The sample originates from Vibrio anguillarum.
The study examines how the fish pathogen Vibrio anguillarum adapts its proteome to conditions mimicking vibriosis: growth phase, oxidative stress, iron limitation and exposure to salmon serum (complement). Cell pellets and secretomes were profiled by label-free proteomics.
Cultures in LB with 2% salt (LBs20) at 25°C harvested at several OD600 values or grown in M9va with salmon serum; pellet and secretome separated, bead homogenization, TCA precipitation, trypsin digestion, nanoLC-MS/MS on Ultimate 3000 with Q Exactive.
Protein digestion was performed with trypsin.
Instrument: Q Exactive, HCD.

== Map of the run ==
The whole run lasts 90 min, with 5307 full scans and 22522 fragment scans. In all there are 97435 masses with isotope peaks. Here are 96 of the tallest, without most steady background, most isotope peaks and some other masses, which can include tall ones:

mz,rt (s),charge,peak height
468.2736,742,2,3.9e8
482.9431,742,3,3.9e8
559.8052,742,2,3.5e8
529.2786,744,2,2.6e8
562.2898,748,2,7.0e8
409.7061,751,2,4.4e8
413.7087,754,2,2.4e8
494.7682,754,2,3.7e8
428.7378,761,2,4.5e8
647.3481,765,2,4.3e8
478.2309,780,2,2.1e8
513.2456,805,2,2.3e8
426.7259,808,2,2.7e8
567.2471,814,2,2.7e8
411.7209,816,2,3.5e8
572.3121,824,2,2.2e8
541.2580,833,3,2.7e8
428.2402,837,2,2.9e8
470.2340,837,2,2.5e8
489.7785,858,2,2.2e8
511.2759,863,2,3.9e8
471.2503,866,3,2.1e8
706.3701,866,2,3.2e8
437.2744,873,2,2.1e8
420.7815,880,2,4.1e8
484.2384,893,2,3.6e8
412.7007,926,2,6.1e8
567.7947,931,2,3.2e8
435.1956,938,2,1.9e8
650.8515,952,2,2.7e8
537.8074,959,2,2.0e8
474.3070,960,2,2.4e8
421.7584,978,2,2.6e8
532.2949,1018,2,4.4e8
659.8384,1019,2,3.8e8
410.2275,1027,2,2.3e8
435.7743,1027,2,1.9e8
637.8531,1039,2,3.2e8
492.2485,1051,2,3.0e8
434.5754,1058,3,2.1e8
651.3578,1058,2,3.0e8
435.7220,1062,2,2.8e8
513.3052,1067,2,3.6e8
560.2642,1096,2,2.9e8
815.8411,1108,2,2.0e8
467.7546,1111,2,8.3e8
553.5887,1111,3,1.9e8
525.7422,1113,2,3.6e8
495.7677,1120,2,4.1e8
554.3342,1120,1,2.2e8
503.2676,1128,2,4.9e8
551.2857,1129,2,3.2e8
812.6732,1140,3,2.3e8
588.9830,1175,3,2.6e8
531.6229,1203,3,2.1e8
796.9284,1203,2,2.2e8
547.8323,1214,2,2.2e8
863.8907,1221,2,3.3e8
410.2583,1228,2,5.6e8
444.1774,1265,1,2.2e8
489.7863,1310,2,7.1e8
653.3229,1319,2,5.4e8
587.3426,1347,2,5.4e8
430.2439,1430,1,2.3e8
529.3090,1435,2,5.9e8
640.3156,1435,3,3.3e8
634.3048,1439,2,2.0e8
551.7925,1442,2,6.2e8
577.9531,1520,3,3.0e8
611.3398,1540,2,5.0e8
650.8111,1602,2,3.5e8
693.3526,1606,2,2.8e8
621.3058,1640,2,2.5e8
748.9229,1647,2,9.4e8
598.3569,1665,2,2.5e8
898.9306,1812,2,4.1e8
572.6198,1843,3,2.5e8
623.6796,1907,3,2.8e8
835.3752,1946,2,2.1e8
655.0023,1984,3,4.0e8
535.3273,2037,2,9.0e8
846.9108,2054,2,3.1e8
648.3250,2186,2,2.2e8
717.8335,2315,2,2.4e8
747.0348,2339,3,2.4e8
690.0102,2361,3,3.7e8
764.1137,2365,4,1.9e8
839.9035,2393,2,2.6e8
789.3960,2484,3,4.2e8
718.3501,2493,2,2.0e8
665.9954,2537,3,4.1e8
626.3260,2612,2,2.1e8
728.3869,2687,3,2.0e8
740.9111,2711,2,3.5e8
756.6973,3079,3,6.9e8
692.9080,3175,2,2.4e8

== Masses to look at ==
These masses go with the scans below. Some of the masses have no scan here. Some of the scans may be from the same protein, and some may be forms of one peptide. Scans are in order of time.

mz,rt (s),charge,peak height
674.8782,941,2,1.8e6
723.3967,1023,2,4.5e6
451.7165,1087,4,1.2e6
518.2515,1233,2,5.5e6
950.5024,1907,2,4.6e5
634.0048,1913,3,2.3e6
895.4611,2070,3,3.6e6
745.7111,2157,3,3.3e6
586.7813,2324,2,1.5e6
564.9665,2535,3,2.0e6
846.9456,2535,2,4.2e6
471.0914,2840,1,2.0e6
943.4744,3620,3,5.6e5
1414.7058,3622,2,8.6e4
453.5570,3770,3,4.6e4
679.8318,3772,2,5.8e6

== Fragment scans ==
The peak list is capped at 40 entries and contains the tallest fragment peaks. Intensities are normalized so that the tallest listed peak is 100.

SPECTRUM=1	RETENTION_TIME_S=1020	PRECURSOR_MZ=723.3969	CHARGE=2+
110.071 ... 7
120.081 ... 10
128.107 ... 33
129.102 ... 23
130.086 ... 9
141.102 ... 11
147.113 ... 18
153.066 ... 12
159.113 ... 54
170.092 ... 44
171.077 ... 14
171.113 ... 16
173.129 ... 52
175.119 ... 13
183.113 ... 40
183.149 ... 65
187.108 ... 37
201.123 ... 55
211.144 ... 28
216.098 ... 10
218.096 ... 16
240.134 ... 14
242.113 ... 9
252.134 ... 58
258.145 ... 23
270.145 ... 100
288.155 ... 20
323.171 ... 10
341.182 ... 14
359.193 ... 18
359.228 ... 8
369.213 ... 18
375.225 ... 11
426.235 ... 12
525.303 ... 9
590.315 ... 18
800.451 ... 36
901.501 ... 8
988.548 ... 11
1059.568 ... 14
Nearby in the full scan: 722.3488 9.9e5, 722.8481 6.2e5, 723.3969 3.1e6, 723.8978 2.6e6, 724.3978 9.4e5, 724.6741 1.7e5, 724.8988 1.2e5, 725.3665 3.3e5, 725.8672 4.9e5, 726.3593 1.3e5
Peak identities:
  147.113 y1 +K
  375.225 y3 +VE
  590.315 y5 +SQ
  800.451 y7 +PI
  901.501 y8 +T
  1059.568 y10 +AS
  201.123 b2 +VT
  288.155 b3 +S
  129.102 y1-H2O
  130.086 y1-NH3
  258.145 y2-H2O
  183.113 b2-H2O
  270.145 b3-H2O
  369.213 b4-H2O
  173.129 a2
  159.113 int SV-CO
  171.113 int VA
  183.149 int PI-CO
  187.108 int SV
  211.144 int PI
  216.098 int SQ
  359.193 int TSVA
  426.235 int PISQ
  525.303 int PISQV
Best candidate: VTSVASTPISQVEK
Match probability: 0.99
Protein: TolB (EAY07_14605, A0AAW4ADL2)

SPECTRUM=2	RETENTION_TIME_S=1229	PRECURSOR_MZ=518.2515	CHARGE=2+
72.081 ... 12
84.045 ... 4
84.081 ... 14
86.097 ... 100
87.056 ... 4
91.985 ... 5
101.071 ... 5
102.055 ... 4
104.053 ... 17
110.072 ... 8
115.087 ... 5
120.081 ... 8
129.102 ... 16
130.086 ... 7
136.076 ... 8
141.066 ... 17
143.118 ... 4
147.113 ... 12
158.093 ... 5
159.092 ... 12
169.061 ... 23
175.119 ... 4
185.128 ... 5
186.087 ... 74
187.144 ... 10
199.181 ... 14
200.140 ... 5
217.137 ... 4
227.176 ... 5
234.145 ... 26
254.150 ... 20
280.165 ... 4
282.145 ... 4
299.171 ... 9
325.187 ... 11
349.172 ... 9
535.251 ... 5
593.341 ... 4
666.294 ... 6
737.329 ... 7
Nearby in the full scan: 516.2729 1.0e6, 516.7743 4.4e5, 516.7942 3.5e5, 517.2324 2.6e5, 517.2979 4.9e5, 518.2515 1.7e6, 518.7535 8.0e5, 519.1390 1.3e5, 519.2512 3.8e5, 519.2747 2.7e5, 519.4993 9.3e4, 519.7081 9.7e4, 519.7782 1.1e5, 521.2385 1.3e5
Peak identities:
  147.113 y1 +K
  234.145 y2 +S
  349.172 y3 +D
  535.251 y4 +W
  666.294 y5 +M
  737.329 y6 +A
  186.087 b2 +AN
  299.171 b3 +L
  129.102 y1-H2O
  130.086 y1-NH3
  169.061 b2-NH3
  282.145 b3-NH3
  158.093 a2
  185.128 int LA
  84.081 imm. K-NH3
  86.097 imm. L/I
  87.056 imm. N
  104.053 imm. M
  159.092 imm. W
Best candidate: ANLAMWDSK
Match probability: 0.99
Protein: TolB (EAY07_14605, A0AAW4ADL2)

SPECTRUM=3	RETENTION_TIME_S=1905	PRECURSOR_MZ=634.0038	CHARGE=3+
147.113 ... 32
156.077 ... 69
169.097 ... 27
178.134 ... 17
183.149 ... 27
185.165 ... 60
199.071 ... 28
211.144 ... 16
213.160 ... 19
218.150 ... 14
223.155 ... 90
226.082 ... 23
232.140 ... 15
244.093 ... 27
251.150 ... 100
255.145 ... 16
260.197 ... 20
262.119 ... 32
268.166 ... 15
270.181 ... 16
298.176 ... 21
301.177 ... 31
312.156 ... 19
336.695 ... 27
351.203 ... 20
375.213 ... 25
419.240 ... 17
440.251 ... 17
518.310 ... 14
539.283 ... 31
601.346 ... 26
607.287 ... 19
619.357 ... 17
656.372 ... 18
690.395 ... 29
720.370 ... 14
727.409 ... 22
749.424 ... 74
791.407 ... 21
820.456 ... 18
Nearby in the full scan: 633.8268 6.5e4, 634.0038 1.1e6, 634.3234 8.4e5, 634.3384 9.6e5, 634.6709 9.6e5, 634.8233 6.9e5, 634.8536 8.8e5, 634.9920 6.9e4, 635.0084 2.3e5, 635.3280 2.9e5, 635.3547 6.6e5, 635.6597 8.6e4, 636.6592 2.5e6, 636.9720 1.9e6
Peak identities:
  147.113 y1 +K
  218.150 y2 +A
  539.283 y5 +SSF
  749.424 y7 +PL
  375.213 y7++
  820.456 y8 +A
  251.150 b2 +HI
  419.240 b4 +PA
  518.310 b5 +V
  619.357 b6 +T
  690.395 b7 +A
  601.346 b6-H2O
  301.177 b6-H2O++
  336.695 b7-H2O++
  223.155 a2
  169.097 int PA
  183.149 int IP-CO
  211.144 int IP
  226.082 int NE-H2O
  244.093 int NE
  262.119 int FN
  268.166 int PAV
  298.176 int PLS
  440.251 int PAVTA
Best candidate: HIPAVTAFNEAPLSSFAK
Match probability: 0.99
Protein: TolB (EAY07_14605, A0AAW4ADL2)

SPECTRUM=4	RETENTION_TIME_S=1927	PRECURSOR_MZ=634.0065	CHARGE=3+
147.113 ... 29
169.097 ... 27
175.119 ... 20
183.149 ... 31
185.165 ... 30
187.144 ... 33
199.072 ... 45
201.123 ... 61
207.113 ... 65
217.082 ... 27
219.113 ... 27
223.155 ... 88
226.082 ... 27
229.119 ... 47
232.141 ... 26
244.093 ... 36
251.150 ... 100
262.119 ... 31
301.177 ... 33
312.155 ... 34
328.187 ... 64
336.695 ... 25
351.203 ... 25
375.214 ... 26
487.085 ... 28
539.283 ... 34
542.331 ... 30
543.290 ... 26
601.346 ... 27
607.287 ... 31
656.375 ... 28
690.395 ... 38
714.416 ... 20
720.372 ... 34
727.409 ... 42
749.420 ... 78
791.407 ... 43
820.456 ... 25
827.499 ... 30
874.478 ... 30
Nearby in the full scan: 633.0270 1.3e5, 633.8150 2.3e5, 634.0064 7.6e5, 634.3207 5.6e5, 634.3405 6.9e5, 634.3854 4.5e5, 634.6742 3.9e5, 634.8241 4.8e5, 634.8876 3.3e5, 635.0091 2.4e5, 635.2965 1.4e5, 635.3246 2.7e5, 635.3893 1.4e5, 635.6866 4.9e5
The same precursor as scan 3 and at about the same time. Shared peaks include scan 3's b2, b7, y1, y5, y7, y7++ and y8.
Peak identities:
  147.113 y1 +K
  539.283 y5
  749.420 y7 +PL
  375.214 y7++
  820.456 y8 +A
  251.150 b2 +HI
  690.395 b7
  201.123 y2-NH3
  601.346 b6-H2O
  301.177 b6-H2O++
  336.695 b7-H2O++
  223.155 a2
Best candidate: HIPAVTAFNEAPLSSFAK
Match probability: 0.90
Protein: TolB (EAY07_14605, A0AAW4ADL2)

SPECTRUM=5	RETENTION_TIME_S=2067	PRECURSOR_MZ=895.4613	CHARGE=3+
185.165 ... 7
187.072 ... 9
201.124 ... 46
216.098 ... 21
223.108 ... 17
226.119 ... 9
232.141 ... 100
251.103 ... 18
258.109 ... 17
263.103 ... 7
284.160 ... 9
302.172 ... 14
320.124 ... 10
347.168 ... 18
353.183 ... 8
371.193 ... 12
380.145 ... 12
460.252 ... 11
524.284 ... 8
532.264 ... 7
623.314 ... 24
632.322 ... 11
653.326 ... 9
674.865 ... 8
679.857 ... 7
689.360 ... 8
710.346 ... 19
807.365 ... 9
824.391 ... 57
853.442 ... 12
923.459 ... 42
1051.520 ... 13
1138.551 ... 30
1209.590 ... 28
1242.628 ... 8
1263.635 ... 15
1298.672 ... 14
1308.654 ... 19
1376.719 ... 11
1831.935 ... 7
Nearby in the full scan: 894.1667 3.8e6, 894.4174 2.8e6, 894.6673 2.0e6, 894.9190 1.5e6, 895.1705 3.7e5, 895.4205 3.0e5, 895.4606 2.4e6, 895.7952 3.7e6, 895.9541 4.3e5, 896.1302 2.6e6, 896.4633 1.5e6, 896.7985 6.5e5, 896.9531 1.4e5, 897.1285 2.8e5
Peak identities:
  232.141 y2 +GR
  347.168 y3 +D
  460.252 y4 +L
  623.314 y5 +Y
  710.346 y6 +S
  824.391 y7 +N
  923.459 y8 +V
  1051.520 y9 +Q
  1138.551 y10 +S
  1209.590 y11 +A
  1308.654 y12 +V
  1831.935 y17
  1242.628 y23++
  201.124 b2 +SL
  302.172 b3 +T
  853.442 b8
  1263.635 b12
  632.322 b12++
  1376.719 b13 +I
  807.365 y7-NH3
  284.160 b3-H2O
  371.193 b4-H2O
  679.857 b13-H2O++
  216.098 int SQ
  223.108 int SY-CO
  226.119 int PQ
  251.103 int SY
  524.284 int PQQGI
Best candidate: SLTSLDVHPQQGIVASQVNSYLDGR
Match probability: 0.99
Protein: TolB (EAY07_14605, A0AAW4ADL2)

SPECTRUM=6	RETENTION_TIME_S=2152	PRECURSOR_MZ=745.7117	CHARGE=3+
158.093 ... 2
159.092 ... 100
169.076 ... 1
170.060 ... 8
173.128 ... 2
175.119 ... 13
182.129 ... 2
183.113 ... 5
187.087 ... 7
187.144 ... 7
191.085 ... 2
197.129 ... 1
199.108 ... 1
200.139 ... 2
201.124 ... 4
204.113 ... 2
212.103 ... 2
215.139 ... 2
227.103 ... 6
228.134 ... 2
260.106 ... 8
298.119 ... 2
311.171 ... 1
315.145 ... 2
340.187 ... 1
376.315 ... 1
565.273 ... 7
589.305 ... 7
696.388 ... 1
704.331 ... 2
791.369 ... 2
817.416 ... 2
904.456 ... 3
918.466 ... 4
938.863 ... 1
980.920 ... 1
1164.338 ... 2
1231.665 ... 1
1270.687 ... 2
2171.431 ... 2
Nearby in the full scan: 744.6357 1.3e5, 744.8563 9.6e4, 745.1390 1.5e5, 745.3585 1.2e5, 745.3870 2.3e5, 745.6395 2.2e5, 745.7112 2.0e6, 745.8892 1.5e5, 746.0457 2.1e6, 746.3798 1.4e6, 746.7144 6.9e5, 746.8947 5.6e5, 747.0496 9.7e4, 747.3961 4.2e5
Peak identities:
  175.119 y1 +R
  589.305 y5
  704.331 y6 +D
  817.416 y7 +L
  918.466 y8 +T
  565.273 b5
  791.369 b7 +PE
  904.456 b8 +L
  158.093 y1-NH3
  173.128 int VT-CO
  183.113 int VT-H2O
  187.144 int TL-CO
  197.129 int TL-H2O
  199.108 int PE-CO
  200.139 int QV-CO
  201.124 int VT
  215.139 int TL
  227.103 int PE
  228.134 int QV
  315.145 int WQ
  340.187 int LPE
  159.092 imm. W
Best candidate: HEQGLPELWQVTLDGQQTR
Match probability: 0.90
Protein: TolB (EAY07_14605, A0AAW4ADL2)

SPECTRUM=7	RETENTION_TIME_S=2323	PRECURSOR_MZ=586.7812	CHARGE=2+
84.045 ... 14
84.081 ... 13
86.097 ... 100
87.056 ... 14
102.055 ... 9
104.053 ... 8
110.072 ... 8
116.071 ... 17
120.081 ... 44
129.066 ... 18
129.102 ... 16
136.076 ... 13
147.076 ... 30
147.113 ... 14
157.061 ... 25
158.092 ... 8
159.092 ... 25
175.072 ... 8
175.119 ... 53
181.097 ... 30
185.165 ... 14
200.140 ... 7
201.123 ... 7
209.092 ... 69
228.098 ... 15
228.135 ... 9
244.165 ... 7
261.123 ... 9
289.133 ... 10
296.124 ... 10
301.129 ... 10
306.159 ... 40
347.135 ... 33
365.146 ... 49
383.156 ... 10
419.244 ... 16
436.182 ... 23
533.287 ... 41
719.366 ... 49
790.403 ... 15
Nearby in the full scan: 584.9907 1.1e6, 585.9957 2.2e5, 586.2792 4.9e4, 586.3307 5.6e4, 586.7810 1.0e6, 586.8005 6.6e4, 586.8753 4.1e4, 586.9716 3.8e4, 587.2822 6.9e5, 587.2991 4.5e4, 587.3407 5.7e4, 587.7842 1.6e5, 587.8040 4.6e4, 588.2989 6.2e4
Peak identities:
  175.119 y1 +R
  306.159 y2 +M
  419.244 y3 +I
  533.287 y4 +N
  719.366 y5 +W
  790.403 y6 +A
  209.092 b2 +[-17.0265]-QP
  296.124 b3 +S
  383.156 b4 +S
  158.092 y1-NH3
  289.133 y2-NH3
  365.146 b4-H2O
  436.182 b5-H2O
  84.045 a1
  181.097 a2
  147.076 int SS-CO
  157.061 int SS-H2O
  175.072 int SS
  200.140 int NI-CO
  228.135 int NI
  301.129 int WN
  86.097 imm. L/I
  87.056 imm. N
  104.053 imm. M
  159.092 imm. W
Best candidate: [-17.0265]-QPSSAWNIMR
Match probability: 0.99
Protein: TolB (EAY07_14605, A0AAW4ADL2)

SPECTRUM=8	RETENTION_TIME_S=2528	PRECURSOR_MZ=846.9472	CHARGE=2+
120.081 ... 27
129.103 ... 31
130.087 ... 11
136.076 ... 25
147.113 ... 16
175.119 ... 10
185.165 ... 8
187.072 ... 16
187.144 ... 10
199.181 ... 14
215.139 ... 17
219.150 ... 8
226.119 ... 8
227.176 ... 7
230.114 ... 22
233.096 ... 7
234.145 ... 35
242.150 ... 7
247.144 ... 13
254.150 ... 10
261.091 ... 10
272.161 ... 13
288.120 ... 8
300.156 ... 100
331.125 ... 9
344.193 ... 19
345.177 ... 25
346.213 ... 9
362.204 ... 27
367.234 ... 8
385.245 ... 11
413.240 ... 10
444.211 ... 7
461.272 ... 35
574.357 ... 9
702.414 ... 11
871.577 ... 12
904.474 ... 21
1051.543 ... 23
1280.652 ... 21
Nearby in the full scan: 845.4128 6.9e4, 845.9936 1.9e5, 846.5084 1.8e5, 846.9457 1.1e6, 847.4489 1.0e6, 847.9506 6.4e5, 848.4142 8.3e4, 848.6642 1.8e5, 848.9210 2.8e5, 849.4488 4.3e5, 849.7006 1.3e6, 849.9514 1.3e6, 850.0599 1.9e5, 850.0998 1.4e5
Peak identities:
  147.113 y1 +K
  234.145 y2 +S
  362.204 y3 +Q
  461.272 y4 +V
  574.357 y5 +I
  702.414 y6 +Q
  904.474 y8 +SD
  1051.543 y9 +F
  1280.652 y11 +TQ
  187.072 b2 +AD
  300.156 b3 +L
  413.240 b4 +I
  129.103 y1-H2O
  130.087 y1-NH3
  344.193 y3-H2O
  345.177 y3-NH3
  272.161 a3
  385.245 a4
  187.144 int IT-CO
  199.181 int LI-CO
  215.139 int IT
  227.176 int LI
  230.114 int TQ
  242.150 int QI
  331.125 int SDQ
  444.211 int SDQI
  120.081 imm. F
Best candidate: ADLITQFSDQIVQSK
Match probability: 0.99
Protein: TolB (EAY07_14605, A0AAW4ADL2)

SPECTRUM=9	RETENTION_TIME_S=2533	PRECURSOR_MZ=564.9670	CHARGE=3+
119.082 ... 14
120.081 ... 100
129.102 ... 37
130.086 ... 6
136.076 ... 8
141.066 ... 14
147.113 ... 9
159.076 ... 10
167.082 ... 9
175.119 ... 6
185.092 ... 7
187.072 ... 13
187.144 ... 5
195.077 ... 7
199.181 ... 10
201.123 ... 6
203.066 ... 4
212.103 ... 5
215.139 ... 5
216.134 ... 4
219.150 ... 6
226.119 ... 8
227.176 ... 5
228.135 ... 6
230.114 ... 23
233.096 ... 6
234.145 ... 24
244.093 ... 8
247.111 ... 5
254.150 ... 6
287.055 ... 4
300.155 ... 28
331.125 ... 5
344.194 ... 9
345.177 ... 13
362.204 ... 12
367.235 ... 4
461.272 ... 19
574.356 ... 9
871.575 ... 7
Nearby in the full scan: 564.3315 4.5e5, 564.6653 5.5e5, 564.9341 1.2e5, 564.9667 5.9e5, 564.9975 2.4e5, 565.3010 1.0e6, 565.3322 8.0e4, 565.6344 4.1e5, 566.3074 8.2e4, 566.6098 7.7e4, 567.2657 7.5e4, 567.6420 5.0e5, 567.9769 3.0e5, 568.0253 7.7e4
Same neutral mass as scan 8, at another charge and at about the same time. Shared peaks include scan 8's b2, b3, y1, y2, y3, y4 and y5.
Peak identities:
  147.113 y1 +K
  234.145 y2 +S
  362.204 y3 +Q
  461.272 y4 +V
  574.356 y5 +I
  187.072 b2 +AD
  300.155 b3 +L
  129.102 y1-H2O
  130.086 y1-NH3
  216.134 y2-H2O
  344.194 y3-H2O
  345.177 y3-NH3
  159.076 a2
  187.144 int IT-CO
  199.181 int LI-CO
  203.066 int SD
  212.103 int TQ-H2O
  215.139 int IT
  227.176 int LI
  228.135 int VQ
  230.114 int TQ
  244.093 int DQ
  331.125 int SDQ
  120.081 imm. F
Best candidate: ADLITQFSDQIVQSK
Match probability: 0.99
Protein: TolB (EAY07_14605, A0AAW4ADL2)

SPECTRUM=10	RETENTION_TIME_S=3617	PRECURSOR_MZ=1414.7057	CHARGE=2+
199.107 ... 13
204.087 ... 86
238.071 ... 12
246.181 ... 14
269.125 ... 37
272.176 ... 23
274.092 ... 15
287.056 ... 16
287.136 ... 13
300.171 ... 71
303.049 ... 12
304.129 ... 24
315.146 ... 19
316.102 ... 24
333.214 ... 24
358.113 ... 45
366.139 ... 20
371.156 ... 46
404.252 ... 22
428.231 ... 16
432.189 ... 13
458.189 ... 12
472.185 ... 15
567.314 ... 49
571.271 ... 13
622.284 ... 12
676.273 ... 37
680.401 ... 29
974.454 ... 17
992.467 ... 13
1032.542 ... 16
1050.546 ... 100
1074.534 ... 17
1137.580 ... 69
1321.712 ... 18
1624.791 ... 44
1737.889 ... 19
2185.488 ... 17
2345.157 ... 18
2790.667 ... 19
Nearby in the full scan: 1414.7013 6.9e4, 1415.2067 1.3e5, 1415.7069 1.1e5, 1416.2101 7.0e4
Peak identities:
  246.181 y2 +VK
  333.214 y3 +S
  404.252 y4 +A
  567.314 y5 +Y
  680.401 y6 +I
  1050.546 y10
  1137.580 y11 +S
  1321.712 y13 +AL
  1624.791 y16 +GDM
  1737.889 y17 +I
  300.171 b2 +LW
  428.231 b3 +Q
  992.467 b8
  1032.542 y10-H2O
  974.454 b8-H2O
  272.176 a2
  199.107 int PT
  269.125 int QGT-H2O
  287.136 int QGT
  315.146 int WQ
  371.156 int PTGD
Best candidate: LWQGTYGWVIGDMALSPTGDIYASVK
Match probability: 0.99
Protein: TolB (EAY07_14605, A0AAW4ADL2)

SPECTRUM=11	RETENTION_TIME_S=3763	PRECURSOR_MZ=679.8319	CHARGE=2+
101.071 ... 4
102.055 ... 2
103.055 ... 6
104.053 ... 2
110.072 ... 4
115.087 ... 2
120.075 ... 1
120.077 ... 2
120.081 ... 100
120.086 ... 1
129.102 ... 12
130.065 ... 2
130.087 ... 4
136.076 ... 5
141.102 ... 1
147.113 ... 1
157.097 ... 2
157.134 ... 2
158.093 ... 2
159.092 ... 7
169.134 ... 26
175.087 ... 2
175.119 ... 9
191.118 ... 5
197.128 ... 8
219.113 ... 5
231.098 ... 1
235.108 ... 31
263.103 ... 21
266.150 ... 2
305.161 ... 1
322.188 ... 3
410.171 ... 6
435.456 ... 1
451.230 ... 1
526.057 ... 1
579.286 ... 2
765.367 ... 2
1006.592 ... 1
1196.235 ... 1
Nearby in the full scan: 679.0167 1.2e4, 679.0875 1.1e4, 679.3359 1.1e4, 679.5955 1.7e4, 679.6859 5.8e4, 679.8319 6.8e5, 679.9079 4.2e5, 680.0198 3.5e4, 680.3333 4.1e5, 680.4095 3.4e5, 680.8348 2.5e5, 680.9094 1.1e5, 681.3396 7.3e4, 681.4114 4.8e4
Peak identities:
  175.119 y1 +R
  322.188 y2 +F
  451.230 y3 +E
  579.286 y4 +Q
  765.367 y5 +W
  263.103 b2 +DF
  410.171 b3 +F
  158.093 y1-NH3
  305.161 y2-NH3
  235.108 a2
  191.118 int FA-CO
  219.113 int FA
  101.071 imm. Q
  102.055 imm. E
  120.081 imm. F
  159.092 imm. W
Best candidate: DFFALWQEFR
Match probability: 0.99
Protein: TolB (EAY07_14605, A0AAW4ADL2)

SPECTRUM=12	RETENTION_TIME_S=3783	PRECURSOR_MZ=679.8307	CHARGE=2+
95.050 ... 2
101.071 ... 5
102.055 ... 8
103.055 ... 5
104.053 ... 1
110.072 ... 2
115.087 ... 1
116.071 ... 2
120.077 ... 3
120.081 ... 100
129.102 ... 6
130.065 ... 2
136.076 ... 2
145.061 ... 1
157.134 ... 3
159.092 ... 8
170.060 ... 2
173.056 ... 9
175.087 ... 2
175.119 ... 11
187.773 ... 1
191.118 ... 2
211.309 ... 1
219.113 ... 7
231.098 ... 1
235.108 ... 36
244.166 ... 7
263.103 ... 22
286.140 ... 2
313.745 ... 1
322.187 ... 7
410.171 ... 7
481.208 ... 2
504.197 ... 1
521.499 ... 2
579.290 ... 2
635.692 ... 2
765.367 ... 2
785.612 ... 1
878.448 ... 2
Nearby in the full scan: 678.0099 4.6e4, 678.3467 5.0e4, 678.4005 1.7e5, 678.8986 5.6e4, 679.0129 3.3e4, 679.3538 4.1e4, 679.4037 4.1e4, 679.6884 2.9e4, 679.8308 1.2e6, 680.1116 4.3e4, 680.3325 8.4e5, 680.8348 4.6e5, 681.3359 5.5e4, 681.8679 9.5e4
Same precursor as scan 11 and at about the same time. Shared peaks include scan 11's b2, b3, y1, y2, y4 and y5.
Peak identities:
  175.119 y1 +R
  322.187 y2 +F
  579.290 y4 +QE
  765.367 y5 +W
  878.448 y6 +L
  263.103 b2 +DF
  410.171 b3 +F
  481.208 b4 +A
  235.108 a2
  191.118 int FA-CO
  219.113 int FA
  101.071 imm. Q
  102.055 imm. E
  120.081 imm. F
  159.092 imm. W
Best candidate: DFFALWQEFR
Match probability: 0.99
Protein: TolB (EAY07_14605, A0AAW4ADL2)

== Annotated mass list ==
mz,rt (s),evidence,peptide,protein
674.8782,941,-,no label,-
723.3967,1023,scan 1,VTSVASTPISQVEK,TolB (A0AAW4ADL2)
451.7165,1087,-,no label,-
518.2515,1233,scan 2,ANLAMWDSK,TolB (A0AAW4ADL2)
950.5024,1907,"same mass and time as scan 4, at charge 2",HIPAVTAFNEAPLSSFAK,TolB (A0AAW4ADL2)
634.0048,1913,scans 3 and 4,HIPAVTAFNEAPLSSFAK,TolB (A0AAW4ADL2)
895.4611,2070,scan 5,SLTSLDVHPQQGIVASQVNSYLDGR,TolB (A0AAW4ADL2)
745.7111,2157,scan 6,HEQGLPELWQVTLDGQQTR,TolB (A0AAW4ADL2)
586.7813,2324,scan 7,[-17.0265]-QPSSAWNIMR,TolB (A0AAW4ADL2)
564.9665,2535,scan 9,ADLITQFSDQIVQSK,TolB (A0AAW4ADL2)
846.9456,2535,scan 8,ADLITQFSDQIVQSK,TolB (A0AAW4ADL2)
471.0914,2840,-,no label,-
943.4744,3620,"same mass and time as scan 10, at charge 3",LWQGTYGWVIGDMALSPTGDIYASVK,TolB (A0AAW4ADL2)
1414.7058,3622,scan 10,LWQGTYGWVIGDMALSPTGDIYASVK,TolB (A0AAW4ADL2)
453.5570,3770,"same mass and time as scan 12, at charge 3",DFFALWQEFR,TolB (A0AAW4ADL2)
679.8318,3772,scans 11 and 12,DFFALWQEFR,TolB (A0AAW4ADL2)

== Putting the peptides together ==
- Scans 1, 2, 3, 4, 5, 6, 7, 8, 9, 10, 11 and 12: 9 peptides of TolB (EAY07_14605, A0AAW4ADL2). These scans cover residues 274-298, 335-343, 355-379, 418-472 and 558-589 of its 934 residues.